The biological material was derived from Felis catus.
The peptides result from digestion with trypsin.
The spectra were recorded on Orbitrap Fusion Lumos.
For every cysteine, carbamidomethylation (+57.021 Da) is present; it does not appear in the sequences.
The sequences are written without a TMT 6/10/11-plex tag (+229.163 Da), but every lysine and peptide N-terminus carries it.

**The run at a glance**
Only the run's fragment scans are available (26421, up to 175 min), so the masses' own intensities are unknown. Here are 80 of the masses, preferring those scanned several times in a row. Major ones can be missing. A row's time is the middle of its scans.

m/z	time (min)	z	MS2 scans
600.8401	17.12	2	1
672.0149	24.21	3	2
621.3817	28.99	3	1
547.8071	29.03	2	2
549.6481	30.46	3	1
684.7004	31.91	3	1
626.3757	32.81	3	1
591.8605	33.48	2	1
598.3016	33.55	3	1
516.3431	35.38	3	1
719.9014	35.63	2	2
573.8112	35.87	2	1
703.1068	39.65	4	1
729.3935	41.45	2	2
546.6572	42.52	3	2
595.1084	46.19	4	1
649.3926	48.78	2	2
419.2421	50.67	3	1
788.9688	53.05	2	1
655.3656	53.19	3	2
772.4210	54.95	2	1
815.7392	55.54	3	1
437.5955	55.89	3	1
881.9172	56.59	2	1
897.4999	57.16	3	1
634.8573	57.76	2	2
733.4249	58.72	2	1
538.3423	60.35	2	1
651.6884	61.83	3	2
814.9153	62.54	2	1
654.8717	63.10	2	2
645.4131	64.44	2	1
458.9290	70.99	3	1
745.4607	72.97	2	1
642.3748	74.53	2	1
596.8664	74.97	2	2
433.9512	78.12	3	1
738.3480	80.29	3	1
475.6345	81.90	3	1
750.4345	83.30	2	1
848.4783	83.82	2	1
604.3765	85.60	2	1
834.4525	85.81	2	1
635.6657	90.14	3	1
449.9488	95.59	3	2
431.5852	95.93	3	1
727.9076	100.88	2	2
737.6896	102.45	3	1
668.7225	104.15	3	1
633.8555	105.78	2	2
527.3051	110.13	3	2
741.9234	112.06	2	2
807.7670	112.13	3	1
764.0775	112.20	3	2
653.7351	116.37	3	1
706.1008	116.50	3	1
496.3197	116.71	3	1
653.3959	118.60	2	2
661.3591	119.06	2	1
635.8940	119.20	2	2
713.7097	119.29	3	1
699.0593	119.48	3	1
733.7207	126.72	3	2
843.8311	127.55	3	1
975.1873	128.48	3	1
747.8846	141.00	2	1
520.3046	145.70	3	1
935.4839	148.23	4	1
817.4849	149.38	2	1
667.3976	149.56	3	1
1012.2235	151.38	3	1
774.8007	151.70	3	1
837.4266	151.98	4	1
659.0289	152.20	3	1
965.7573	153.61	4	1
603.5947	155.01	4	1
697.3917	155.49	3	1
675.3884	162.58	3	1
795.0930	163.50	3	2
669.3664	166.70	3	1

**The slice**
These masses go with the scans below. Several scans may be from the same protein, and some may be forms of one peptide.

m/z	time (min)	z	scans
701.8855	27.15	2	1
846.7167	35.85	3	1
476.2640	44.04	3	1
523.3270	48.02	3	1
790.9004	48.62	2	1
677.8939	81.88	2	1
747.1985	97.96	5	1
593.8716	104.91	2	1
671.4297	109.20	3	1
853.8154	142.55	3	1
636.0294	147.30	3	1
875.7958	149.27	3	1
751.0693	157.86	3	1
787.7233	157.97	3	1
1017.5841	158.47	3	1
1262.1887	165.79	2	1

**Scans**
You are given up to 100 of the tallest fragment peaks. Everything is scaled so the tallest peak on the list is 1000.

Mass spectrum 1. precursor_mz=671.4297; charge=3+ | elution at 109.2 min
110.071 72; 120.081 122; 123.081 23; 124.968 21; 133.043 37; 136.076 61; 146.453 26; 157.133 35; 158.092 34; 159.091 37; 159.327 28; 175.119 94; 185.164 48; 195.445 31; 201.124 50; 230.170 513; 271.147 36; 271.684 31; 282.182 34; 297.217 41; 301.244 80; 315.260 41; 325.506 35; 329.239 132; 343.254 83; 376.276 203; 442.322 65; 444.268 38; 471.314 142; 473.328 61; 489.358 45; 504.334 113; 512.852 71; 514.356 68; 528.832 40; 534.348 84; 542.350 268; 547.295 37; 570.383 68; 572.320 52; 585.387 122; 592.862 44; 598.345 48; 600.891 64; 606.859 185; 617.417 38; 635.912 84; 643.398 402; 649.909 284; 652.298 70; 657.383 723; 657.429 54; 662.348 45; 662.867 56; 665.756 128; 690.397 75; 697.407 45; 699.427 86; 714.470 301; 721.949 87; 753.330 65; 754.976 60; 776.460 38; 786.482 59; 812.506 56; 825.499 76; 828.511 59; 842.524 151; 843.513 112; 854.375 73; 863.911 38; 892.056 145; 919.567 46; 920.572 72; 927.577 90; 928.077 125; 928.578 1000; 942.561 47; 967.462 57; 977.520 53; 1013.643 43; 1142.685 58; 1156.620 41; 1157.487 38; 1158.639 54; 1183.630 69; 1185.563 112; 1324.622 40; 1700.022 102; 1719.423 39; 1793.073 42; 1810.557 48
Candidate: VLQELKEPLQK [0.99]
Peak identities: 230.170 cleaved tag | 301.244 a1 | 329.239 b1 | 376.276 y1 | 442.322 b2 | 504.334 y2 | 570.383 b3 | 585.387 b6^2+ | 600.891 y6^2+ | 617.417 y3 | 649.909 b7^2+ | 657.429 y7^2+ | 665.756 precursor-NH3^3+ | 699.427 b4 | 714.470 y4 | 721.949 y8^2+ | 754.976 b9^2+ | 812.506 b5 | 825.499 y5-H2O | 842.524 y10^2+ | 843.513 y5
Another precursor seems to contribute: FCDAMISIR, charge 2, m/z 671.35; its peaks: 175.119 y1 | 652.298 b3 | 690.397 y6 | 854.375 b5 | 967.462 b6

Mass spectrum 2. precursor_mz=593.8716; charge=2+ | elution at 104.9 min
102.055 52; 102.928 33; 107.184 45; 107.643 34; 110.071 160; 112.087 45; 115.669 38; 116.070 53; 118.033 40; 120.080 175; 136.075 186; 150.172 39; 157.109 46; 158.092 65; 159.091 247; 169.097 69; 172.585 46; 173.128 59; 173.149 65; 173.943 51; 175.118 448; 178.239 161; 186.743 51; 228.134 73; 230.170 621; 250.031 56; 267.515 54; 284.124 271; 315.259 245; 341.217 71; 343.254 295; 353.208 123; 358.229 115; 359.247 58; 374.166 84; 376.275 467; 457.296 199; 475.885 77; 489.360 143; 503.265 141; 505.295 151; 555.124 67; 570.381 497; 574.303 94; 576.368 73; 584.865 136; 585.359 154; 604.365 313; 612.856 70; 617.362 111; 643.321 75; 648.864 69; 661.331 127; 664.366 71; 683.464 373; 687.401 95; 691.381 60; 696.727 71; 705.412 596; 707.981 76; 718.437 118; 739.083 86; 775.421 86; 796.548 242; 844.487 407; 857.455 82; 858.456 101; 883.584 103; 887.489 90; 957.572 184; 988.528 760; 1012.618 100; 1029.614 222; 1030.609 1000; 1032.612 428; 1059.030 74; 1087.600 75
Candidate: INIILSER [0.99]
Peak identities: 102.055 immonium E | 112.087 immonium R-NH3 | 157.109 y1-H2O | 158.092 y1-NH3 | 175.118 y1 | 230.170 cleaved tag | 315.259 a1 | 341.217 NII internal | 343.254 b1 | 374.166 y3-NH3 | 457.296 b2 | 570.381 b3 | 584.865 precursor-H2O^2+ | 585.359 precursor-NH3^2+ | 617.362 y5 | 683.464 b4 | 796.548 b5 | 844.487 y7 | 883.584 b6 | 1012.618 b7

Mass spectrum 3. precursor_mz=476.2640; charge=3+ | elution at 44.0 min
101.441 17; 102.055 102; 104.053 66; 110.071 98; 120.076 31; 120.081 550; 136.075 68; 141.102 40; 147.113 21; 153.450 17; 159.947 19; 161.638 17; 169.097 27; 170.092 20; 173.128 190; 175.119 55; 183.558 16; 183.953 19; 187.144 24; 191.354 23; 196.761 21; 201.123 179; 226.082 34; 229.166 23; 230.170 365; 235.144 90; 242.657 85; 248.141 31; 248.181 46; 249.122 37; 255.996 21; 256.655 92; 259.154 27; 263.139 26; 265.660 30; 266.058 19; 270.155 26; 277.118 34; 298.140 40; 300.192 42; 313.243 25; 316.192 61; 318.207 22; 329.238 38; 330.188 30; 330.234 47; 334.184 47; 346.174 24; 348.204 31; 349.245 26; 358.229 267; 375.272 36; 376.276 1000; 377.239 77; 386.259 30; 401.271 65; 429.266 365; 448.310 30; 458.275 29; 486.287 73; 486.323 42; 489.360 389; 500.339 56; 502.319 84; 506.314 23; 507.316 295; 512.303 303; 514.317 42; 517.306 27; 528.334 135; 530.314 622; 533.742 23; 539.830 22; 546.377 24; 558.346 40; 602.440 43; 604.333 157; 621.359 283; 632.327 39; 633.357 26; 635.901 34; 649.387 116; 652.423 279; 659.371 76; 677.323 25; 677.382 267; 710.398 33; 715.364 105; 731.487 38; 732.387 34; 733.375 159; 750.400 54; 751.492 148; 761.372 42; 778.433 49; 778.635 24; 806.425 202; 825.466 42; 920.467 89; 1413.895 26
Candidate: QATFENMK [0.99]
Peak identities: 102.055 immonium E | 104.053 immonium M | 120.081 immonium F | 230.170 cleaved tag | 249.122 TF internal | 277.118 FE internal | 330.234 a1 | 358.229 b1 | 376.276 y1 | 401.271 a2 | 429.266 b2 | 502.319 a3 | 507.316 y2 | 512.303 b3-H2O | 530.314 b3 | 604.333 y3-NH3 | 621.359 y3 | 649.387 a4 | 659.371 b4-H2O | 677.382 b4 | 732.387 y4-H2O | 733.375 y4-NH3 | 750.400 y4 | 778.433 a5 | 806.425 b5 | 920.467 b6

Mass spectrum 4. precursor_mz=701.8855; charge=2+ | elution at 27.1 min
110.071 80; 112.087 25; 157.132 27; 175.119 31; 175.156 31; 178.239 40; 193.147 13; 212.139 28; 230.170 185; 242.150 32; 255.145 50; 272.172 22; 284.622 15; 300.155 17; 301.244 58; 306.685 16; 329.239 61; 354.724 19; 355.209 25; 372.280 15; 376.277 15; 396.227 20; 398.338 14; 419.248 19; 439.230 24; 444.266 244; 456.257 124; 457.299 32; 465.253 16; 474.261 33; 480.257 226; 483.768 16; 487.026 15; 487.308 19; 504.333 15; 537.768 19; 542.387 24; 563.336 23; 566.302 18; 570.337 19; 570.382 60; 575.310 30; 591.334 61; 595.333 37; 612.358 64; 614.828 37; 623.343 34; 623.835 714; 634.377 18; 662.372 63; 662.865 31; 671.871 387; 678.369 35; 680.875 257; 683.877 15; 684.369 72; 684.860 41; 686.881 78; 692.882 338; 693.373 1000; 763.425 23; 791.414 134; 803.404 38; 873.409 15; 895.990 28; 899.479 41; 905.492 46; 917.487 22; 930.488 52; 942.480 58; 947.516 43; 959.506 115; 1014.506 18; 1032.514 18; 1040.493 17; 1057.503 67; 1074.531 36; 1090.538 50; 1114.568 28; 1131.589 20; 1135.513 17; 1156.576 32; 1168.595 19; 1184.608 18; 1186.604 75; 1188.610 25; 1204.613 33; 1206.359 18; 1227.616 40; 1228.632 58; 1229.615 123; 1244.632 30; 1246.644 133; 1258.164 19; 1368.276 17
Candidate: VDFAERPSPR [0.99]
Peak identities: 112.087 immonium R-NH3 | 175.119 y1 | 230.170 cleaved tag | 255.145 y2-NH3 | 272.172 y2 | 301.244 a1 | 306.685 y5^2+ | 329.239 b1 | 439.230 y4-NH3 | 444.266 b2 | 456.257 y4 | 465.253 b6-H2O^2+ | 474.261 b6^2+ | 480.257 y8^2+ | 537.768 y9^2+ | 563.336 a3 | 566.302 b8^2+ | 591.334 b3 | 595.333 y5-NH3 | 612.358 y5 | 614.828 b9^2+ | 634.377 a4 | 662.372 b4 | 692.882 precursor-H2O^2+ | 693.373 precursor-NH3^2+ | 791.414 b5 | 930.488 b6-NH3 | 942.480 y8-NH3 | 947.516 b6 | 959.506 y8 | 1057.503 y9-NH3 | 1074.531 y9 | 1114.568 b8-NH3

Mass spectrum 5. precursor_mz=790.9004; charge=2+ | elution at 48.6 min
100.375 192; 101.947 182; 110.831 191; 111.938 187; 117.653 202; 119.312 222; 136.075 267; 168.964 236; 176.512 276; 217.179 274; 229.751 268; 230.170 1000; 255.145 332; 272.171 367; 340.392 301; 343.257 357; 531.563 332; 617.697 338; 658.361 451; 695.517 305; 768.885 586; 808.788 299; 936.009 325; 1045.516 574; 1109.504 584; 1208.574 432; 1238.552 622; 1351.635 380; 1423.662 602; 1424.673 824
Candidate: LEGEACGVYTPR [0.99]
Peak identities: 136.075 immonium Y | 230.170 cleaved tag | 255.145 y2-NH3 | 272.171 y2 | 343.257 b1 | 658.361 b4 | 1045.516 b8 | 1109.504 y10 | 1208.574 b9 | 1238.552 y11

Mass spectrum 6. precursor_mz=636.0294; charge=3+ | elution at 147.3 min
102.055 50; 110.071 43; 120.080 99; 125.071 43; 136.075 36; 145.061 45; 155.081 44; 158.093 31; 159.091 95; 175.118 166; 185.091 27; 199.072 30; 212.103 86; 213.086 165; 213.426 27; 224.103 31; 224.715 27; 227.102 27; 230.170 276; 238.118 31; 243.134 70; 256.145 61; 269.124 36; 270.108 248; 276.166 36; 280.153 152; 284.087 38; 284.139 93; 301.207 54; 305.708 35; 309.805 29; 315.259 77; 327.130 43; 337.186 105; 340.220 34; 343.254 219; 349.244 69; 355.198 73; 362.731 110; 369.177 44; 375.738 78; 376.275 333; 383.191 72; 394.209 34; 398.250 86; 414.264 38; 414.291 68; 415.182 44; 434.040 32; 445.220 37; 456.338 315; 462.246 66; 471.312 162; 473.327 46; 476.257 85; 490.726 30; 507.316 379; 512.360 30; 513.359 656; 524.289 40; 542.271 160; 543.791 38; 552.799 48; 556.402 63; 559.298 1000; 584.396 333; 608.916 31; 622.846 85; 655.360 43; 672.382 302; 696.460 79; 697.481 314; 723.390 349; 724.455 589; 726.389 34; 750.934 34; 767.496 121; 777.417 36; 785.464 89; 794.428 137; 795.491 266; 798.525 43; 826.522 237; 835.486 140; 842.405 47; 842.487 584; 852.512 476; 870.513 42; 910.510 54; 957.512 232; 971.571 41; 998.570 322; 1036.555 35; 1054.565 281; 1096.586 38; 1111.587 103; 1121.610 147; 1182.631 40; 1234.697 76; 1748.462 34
Candidate: LLGPNAGPDGLIPWTR [0.99]
Peak identities: 155.081 GP internal | 158.093 y1-NH3 | 159.091 immonium W | 175.118 y1 | 185.091 PD-CO internal | 212.103 PN internal | 213.086 PD internal | 230.170 cleaved tag | 256.145 PW-CO internal | 269.124 GPN internal | 270.108 GPD internal | 276.166 y2 | 280.153 y4^2+ | 284.139 PW internal | 315.259 a1 | 327.130 GPDG internal | 343.254 b1 | 383.191 PDGL internal | 445.220 y3-NH3 | 456.338 b2 | 462.246 y3 | 513.359 b3 | 542.271 y4-NH3 | 559.298 y4 | 655.360 y5-NH3 | 672.382 y5 | 696.460 a5 | 724.455 b5 | 767.496 a6 | 785.464 y6 | 795.491 b6 | 835.486 b7-NH3 | 842.487 y7 | 852.512 b7 | 957.512 y8 | 1036.555 y9-H2O | 1054.565 y9 | 1111.587 y10 | 1121.610 b10 | 1182.631 y11 | 1234.697 b11

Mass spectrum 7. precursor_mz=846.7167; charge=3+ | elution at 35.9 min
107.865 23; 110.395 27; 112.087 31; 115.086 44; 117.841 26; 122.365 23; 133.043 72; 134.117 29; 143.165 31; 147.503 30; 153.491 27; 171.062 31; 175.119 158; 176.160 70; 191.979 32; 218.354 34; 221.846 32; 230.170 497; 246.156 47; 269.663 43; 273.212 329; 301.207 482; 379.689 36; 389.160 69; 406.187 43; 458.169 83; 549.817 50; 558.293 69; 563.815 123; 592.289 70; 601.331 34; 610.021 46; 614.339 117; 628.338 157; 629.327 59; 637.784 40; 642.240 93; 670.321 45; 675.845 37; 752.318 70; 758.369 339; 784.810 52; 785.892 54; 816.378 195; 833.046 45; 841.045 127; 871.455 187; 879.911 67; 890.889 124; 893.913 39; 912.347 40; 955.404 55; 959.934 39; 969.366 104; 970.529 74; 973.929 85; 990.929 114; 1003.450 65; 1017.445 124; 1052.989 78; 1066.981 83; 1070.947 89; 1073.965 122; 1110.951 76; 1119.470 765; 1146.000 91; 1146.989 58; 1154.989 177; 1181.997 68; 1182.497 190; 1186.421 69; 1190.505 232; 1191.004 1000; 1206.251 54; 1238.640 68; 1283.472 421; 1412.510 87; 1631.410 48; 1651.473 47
Candidate: APCAELVREPGCGCCSVCAR [0.99]
Peak identities: 112.087 immonium R-NH3 | 133.043 immonium C(cam) | 175.119 y1 | 230.170 cleaved tag | 246.156 y2 | 273.212 a1 | 301.207 b1 | 389.160 y3-NH3 | 406.187 y3 | 458.169 PCAE internal | 558.293 b3 | 563.815 b8^2+ | 592.289 y5 | 601.331 a4 | 628.338 b9^2+ | 629.327 b4 | 642.240 y11^2+ | 670.321 PCAELV internal | 752.318 y6 | 758.369 b5 | 784.810 y13^2+ | 841.045 precursor-NH3^3+ | 871.455 b6 | 890.889 y15^2+ | 893.913 b14^2+ | 912.347 y7 | 955.404 y16^2+ | 969.366 y8 | 970.529 b7 | 973.929 b15^2+ | 990.929 y17^2+ | 1017.445 b16^2+ | 1066.981 b17^2+ | 1070.947 y18^2+ | 1110.951 y19-NH3^2+ | 1119.470 y19^2+ | 1146.989 b18^2+ | 1186.421 y10 | 1238.640 b9-NH3 | 1283.472 y11 | 1412.510 y12

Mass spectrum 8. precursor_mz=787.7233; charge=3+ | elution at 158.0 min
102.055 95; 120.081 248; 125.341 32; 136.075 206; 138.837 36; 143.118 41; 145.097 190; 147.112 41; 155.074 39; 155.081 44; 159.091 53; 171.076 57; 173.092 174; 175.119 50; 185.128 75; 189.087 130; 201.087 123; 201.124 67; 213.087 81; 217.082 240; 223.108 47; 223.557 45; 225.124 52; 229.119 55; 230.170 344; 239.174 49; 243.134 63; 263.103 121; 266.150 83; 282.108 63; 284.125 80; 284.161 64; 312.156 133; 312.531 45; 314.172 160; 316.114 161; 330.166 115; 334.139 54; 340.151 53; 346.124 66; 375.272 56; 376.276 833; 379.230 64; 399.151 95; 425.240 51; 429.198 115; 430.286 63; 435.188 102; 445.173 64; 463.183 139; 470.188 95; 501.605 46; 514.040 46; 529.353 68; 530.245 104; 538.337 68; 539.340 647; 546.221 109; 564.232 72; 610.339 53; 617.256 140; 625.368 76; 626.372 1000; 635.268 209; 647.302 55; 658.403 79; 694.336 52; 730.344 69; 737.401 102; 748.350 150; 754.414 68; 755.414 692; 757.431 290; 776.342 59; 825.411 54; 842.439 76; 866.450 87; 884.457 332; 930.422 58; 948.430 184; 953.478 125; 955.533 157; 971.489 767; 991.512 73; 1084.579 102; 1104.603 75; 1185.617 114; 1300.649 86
Candidate: unknown

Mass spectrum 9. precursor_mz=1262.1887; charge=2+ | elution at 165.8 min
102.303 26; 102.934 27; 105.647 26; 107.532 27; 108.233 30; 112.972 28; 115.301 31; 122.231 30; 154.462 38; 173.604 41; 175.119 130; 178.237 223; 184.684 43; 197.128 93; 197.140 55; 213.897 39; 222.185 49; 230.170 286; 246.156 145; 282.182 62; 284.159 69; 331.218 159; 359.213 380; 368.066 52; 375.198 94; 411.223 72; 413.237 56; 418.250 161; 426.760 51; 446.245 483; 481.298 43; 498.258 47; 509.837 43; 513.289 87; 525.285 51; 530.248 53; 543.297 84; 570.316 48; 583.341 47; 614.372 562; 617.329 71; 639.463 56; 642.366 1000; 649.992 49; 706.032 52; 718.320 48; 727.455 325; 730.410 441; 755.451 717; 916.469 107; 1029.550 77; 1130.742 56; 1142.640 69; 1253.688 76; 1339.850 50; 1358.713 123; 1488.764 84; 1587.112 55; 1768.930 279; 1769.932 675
Candidate: ESPVIPLAESELLADILEEAR [0.99]
Peak identities: 175.119 y1 | 197.128 PV internal | 230.170 cleaved tag | 246.156 y2 | 282.182 PLA internal | 284.159 SPV internal | 331.218 a1 | 359.213 b1 | 375.198 y3 | 411.223 PLAE internal | 413.237 LLAD internal | 418.250 a2 | 446.245 b2 | 498.258 PLAES internal | 525.285 b3-H2O | 543.297 b3 | 614.372 a4 | 617.329 y5 | 642.366 b4 | 727.455 a5 | 730.410 y6 | 755.451 b5 | 916.469 y8 | 1029.550 y9 | 1142.640 y10 | 1253.688 precursor-NH3^2+ | 1358.713 y12 | 1768.930 y16

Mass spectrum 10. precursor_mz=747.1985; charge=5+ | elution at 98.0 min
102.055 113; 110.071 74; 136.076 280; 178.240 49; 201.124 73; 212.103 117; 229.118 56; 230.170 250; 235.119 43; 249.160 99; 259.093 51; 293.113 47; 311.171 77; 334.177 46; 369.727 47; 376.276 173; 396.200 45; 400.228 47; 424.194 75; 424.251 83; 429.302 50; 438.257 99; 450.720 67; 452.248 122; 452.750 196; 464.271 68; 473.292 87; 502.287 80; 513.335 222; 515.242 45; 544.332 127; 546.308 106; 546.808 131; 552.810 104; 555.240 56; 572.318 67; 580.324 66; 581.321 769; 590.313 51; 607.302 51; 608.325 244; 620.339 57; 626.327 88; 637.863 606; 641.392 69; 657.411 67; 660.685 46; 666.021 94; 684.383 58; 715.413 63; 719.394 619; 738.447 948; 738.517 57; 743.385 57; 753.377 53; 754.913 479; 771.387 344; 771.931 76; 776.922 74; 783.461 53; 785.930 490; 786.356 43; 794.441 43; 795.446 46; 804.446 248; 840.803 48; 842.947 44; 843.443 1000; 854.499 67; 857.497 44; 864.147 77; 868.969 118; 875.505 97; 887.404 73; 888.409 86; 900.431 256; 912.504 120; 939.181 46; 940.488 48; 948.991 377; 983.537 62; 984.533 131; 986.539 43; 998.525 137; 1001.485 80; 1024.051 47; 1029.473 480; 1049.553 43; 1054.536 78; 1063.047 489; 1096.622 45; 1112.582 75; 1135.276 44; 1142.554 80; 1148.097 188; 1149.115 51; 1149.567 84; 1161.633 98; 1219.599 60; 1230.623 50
Candidate: AYGSYEELAKDPNVEVAYIGTQHPQHK [0.99]
Peak identities: 102.055 immonium E | 110.071 immonium H | 136.076 immonium Y | 201.124 VE-CO internal | 212.103 PN internal | 229.118 VE internal | 230.170 cleaved tag | 235.119 HP internal | 259.093 EE internal | 293.113 YE internal | 311.171 PNV internal | 334.177 VAY internal | 369.727 y4^2+ | 376.276 y1 | 424.194 GTQH internal | 429.302 AK internal | 438.257 y5^2+ | 464.271 b2 | 473.292 KD internal | 502.287 y6^2+ | 513.335 y2 | 544.332 AKD internal | 552.810 y7^2+ | 572.318 y8-H2O^2+ | 581.321 y8^2+ | 590.313 b4-H2O | 608.325 b4 | 637.863 y9^2+ | 641.392 y3 | 657.411 LAKD internal | 684.383 KDPN internal | 719.394 y10^2+ | 738.447 y4 | 753.377 b5-H2O | 754.913 y11^2+ | 771.387 b5 | 776.922 b10-H2O^2+ | 785.930 b10^2+ | 795.446 y12-H2O^2+ | 804.446 y12^2+ | 843.443 b11^2+ | 864.147 y19^3+ | 868.969 y13^2+ | 875.505 y5 | 900.431 b6 | 948.991 b13^2+ | 986.539 y6-NH3 | 998.525 b14^2+ | 1001.485 a7 | 1024.051 y16^2+ | 1029.473 b7 | 1054.536 b15-NH3^2+ | 1063.047 b15^2+ | 1112.582 b16^2+ | 1142.554 b8 | 1148.097 b17^2+ | 1161.633 y8
Another precursor seems to contribute: GHPLGETVAFLTCPEPQR, charge 3, m/z 746.72; its peaks: 400.228 y3 | 424.251 b2 | 626.327 y5 | 786.356 y6 | 887.404 y7

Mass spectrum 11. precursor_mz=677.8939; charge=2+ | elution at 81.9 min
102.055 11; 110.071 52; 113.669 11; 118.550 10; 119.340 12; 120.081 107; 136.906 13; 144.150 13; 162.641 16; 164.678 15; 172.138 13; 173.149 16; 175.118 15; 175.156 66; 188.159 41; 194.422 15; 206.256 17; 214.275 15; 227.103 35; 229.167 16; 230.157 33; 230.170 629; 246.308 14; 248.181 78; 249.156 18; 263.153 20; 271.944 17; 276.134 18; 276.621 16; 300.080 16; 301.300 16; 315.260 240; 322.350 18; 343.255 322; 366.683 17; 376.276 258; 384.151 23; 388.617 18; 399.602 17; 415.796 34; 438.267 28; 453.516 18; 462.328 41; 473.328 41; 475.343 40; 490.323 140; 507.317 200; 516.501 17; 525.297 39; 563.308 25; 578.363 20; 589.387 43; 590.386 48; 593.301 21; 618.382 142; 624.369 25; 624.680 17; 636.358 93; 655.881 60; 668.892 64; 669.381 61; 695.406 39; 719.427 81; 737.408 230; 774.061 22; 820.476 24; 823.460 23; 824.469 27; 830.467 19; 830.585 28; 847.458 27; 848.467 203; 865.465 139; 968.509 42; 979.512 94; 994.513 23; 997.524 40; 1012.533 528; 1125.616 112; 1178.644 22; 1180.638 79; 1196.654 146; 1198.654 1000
Candidate: IFQTEMK [0.99]
Peak identities: 102.055 immonium E | 120.081 immonium F | 230.170 cleaved tag | 276.134 FQ internal | 315.260 a1 | 343.255 b1 | 376.276 y1 | 462.328 a2 | 490.323 b2 | 507.317 y2 | 590.386 a3 | 618.382 b3 | 636.358 y3 | 668.892 precursor-H2O^2+ | 669.381 precursor-NH3^2+ | 719.427 b4 | 737.408 y4 | 820.476 a5 | 830.467 b5-H2O | 847.458 y5-H2O | 848.467 b5 | 865.465 y5 | 979.512 b6 | 1012.533 y6

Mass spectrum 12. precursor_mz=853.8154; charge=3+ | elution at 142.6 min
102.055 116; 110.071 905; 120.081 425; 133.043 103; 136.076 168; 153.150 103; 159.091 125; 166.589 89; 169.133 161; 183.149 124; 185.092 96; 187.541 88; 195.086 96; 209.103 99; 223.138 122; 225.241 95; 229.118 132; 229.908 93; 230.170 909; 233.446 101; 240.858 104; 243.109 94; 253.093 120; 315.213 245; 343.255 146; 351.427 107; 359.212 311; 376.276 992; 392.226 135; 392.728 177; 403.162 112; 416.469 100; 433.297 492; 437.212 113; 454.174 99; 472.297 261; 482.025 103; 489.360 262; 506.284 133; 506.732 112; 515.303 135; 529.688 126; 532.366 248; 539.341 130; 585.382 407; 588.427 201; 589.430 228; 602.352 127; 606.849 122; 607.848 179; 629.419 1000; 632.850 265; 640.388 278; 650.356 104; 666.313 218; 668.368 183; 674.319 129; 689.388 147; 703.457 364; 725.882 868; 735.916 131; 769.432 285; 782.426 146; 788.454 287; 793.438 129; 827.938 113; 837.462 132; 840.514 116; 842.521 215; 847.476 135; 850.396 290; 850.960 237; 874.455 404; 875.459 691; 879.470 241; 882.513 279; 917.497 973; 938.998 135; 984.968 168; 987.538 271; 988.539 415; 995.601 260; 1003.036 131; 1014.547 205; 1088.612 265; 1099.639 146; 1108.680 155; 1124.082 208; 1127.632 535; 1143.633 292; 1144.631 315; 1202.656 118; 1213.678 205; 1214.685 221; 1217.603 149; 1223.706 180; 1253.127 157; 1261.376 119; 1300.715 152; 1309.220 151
Candidate: QLMSVEPIHADILLETYK selected as M+1 [0.80] or LQMSVEPIHADILLETYK selected as M+1 [0.15]
Peak identities for the first candidate: 102.055 immonium E | 110.071 immonium H | 136.076 immonium Y | 230.170 cleaved tag | 376.276 y1 | 437.212 IHAD internal | 539.341 y2 | 602.352 b3 | 632.850 b9^2+ | 640.388 y3 | 668.368 b10^2+ | 689.388 b4 | 725.882 b11^2+ | 769.432 y4 | 782.426 b12^2+ | 788.454 b5 | 847.476 precursor-H2O^3+ | 882.513 y5 | 917.497 b6 | 995.601 y6 | 1014.547 b7 | 1099.639 a8 | 1108.680 y7 | 1127.632 b8 | 1223.706 y8

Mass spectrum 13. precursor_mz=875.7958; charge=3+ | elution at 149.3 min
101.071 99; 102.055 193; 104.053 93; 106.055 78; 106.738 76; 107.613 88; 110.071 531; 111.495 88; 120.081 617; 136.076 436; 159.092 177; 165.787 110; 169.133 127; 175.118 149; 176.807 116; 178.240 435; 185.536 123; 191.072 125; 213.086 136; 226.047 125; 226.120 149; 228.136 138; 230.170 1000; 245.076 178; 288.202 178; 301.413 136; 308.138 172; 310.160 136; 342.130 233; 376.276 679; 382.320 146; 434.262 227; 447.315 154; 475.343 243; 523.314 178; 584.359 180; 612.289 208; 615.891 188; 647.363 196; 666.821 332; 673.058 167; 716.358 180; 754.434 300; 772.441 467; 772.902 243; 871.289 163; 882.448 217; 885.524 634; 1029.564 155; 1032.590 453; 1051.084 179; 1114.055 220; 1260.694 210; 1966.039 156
Candidate: VSPATSLFVELDEEENLM(ox)K [0.90]
Peak identities: 102.055 immonium E | 104.053 immonium M | 120.081 immonium F | 230.170 cleaved tag | 376.276 y1 | 523.314 y2 | 584.359 b4 | 754.434 b6-H2O | 772.441 b6 | 885.524 b7 | 1032.590 b8 | 1260.694 b10

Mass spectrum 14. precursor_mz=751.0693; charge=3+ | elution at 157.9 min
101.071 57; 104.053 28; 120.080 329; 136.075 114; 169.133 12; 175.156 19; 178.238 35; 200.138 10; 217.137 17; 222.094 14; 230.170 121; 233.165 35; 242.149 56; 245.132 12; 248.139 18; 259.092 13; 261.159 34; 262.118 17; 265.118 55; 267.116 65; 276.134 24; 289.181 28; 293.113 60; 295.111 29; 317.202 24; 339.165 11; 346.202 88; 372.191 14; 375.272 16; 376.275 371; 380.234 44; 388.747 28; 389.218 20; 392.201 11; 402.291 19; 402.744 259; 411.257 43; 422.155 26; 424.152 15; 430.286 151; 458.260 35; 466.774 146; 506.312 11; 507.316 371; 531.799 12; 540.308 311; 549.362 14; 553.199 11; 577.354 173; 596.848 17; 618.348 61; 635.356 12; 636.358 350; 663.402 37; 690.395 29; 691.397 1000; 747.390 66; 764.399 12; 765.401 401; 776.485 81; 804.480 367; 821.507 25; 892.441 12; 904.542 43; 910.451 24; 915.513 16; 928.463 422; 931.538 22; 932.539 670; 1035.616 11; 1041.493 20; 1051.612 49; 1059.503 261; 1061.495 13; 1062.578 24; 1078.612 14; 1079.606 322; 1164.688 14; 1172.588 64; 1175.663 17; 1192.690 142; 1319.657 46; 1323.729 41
Candidate: SLFNIQFLMYEEMK [0.99]
Peak identities: 101.071 immonium Q | 104.053 immonium M | 120.080 immonium F | 136.075 immonium Y | 217.137 LM-CO internal | 230.170 cleaved tag | 233.165 LF-CO internal | 242.149 IQ internal | 245.132 LM internal | 248.139 QF-CO internal | 259.092 EE internal | 261.159 LF internal | 262.118 FN internal | 265.118 YE-CO internal | 267.116 MY-CO internal | 276.134 QF internal | 293.113 YE internal | 295.111 MY internal | 317.202 b1 | 376.275 y1 | 389.218 IQF internal | 392.201 FLM internal | 402.291 a2 | 422.155 YEE internal | 424.152 MYE internal | 430.286 b2 | 507.316 y2 | 549.362 a3 | 553.199 MYEE internal | 577.354 b3 | 618.348 y3-H2O | 636.358 y3 | 663.402 a4 | 691.397 b4 | 747.390 y4-H2O | 765.401 y4 | 776.485 a5 | 804.480 b5 | 904.542 a6 | 910.451 y5-H2O | 915.513 b6-NH3 | 928.463 y5 | 932.539 b6 | 1041.493 y6-H2O | 1051.612 a7 | 1059.503 y6 | 1062.578 b7-NH3 | 1079.606 b7 | 1172.588 y7 | 1175.663 b8-NH3 | 1192.690 b8 | 1319.657 y8 | 1323.729 b9

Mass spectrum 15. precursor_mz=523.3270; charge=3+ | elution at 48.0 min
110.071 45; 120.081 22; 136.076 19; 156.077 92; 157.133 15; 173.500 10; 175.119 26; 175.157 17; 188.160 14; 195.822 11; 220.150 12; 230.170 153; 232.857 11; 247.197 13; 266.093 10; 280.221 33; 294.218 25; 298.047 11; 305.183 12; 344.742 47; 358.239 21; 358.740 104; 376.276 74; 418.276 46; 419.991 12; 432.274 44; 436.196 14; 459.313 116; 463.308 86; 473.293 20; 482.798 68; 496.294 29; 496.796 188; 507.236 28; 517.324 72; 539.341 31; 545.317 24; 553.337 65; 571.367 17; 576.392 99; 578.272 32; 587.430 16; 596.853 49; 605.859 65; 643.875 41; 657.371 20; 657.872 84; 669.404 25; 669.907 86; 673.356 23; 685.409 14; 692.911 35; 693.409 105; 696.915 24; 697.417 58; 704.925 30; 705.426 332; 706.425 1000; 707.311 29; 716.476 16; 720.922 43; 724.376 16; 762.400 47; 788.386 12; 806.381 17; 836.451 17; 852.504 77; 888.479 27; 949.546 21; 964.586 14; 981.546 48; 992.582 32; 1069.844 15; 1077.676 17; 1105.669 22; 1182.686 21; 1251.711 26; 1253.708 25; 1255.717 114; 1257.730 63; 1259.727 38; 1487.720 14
Candidate: KEFELSK [0.99]
Peak identities: 120.081 immonium F | 230.170 cleaved tag | 294.218 b1^2+ | 358.740 b2^2+ | 376.276 y1 | 432.274 b3^2+ | 463.308 y2 | 496.796 b4^2+ | 517.324 precursor-H2O^3+ | 553.337 b5^2+ | 576.392 y3 | 587.430 b1 | 596.853 b6^2+ | 716.476 b2 | 852.504 y5 | 964.586 a4 | 981.546 y6 | 992.582 b4 | 1077.676 a5 | 1105.669 b5

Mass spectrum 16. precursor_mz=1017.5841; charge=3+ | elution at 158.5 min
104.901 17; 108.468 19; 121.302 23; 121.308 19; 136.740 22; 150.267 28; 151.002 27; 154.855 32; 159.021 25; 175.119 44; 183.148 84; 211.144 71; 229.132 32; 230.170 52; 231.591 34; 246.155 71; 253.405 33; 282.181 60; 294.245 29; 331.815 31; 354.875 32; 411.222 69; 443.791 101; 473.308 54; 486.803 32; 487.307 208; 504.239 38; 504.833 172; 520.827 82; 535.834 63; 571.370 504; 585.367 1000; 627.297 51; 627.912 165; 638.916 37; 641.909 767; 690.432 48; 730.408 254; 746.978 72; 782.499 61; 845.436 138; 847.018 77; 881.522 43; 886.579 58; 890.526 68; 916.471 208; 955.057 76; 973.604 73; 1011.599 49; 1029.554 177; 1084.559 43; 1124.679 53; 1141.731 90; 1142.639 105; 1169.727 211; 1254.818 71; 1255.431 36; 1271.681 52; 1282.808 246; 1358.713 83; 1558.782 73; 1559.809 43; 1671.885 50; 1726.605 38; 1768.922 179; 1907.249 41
Against scan 9, the neutral mass is about 527.37 Da heavier. The peaks in common include that scan's y1, y2, y6, y8, y9, y10, y12 and y16. Moved by the same mass: scan 9's b1 to 886.579 (b4 here), b2 to 973.604 (b5 here), b4 to 1169.727 (b7 here), b5 to 1282.808 (b8 here).
Candidate: GLKESPVIPLAESELLADILEEAR [0.99]
Peak identities: 175.119 y1 | 183.148 IP-CO internal | 211.144 IP internal | 229.132 y2-NH3 | 230.170 cleaved tag | 246.155 y2 | 282.181 PLA internal | 411.222 PLAE internal | 443.791 b4^2+ | 487.307 b5^2+ | 504.239 y4 | 535.834 b6^2+ | 585.367 b7^2+ | 627.297 PLAESE internal | 641.909 b8^2+ | 690.432 b9^2+ | 730.408 y6 | 746.978 b10^2+ | 782.499 b11^2+ | 845.436 y7 | 847.018 b12^2+ | 881.522 b13-H2O^2+ | 886.579 b4 | 890.526 b13^2+ | 916.471 y8 | 955.057 b14^2+ | 973.604 b5 | 1011.599 b15^2+ | 1029.554 y9 | 1141.731 a7 | 1142.639 y10 | 1169.727 b7 | 1254.818 a8 | 1271.681 y11 | 1282.808 b8 | 1358.713 y12 | 1558.782 y14 | 1671.885 y15 | 1768.922 y16

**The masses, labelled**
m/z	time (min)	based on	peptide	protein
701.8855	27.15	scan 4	VDFAERPSPR	Sulfotransferase (A0ABI7XJ22)
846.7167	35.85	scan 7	APCAELVREPGCGCCSVCAR	FRZB
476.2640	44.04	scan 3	QATFENMK	Sulfotransferase (A0ABI7XJ22)
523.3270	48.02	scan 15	KEFELSK	LONP1
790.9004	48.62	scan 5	LEGEACGVYTPR	FRZB
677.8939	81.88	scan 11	IFQTEMK	Sulfotransferase (A0ABI7XJ22)
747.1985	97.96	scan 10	AYGSYEELAKDPNVEVAYIGTQHPQHK	BAX
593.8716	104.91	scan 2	INIILSER	NIF3L1
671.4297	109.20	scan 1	VLQELKEPLQK	BCL2L13
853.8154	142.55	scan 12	QLMSVEPIHADILLETYK selected as M+1 (uncertain)	PTPRC, if the peptide is right
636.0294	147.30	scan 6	LLGPNAGPDGLIPWTR	STAT1
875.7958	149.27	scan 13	VSPATSLFVELDEEENLM(ox)K	BCL2L13
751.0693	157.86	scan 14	SLFNIQFLMYEEMK	Sulfotransferase (A0ABI7XJ22)
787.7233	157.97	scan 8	unknown	-
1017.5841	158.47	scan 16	GLKESPVIPLAESELLADILEEAR	BAX
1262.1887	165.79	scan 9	ESPVIPLAESELLADILEEAR	BAX

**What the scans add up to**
- Scans 1 and 13: 2 peptides of Bcl-2 Bcl-2 homology region 1-3 domain-containing protein (BCL2L13, A0ABI7YY40). These scans cover residues 105-115 and 364-382 of its 466 residues.
- Scans 3, 4, 11 and 14: 4 peptides of Sulfotransferase (LOC101091113, A0ABI7XJ22). These scans cover residues 104-113, 193-206, 235-242 and 289-295 of its 308 residues.
- Scans 5 and 7: 2 peptides of Insulin-like growth factor-binding protein 2 (FRZB, A0ABI7YWH2). These scans cover residues 78-109 of its 330 residues.
- Scans 9, 10 and 16: 3 peptides of Trans-1,2-dihydrobenzene-1,2-diol dehydrogenase (BAX, A0ABI7Y8B6). These scans cover residues 54-80 and 300-323 of its 335 residues.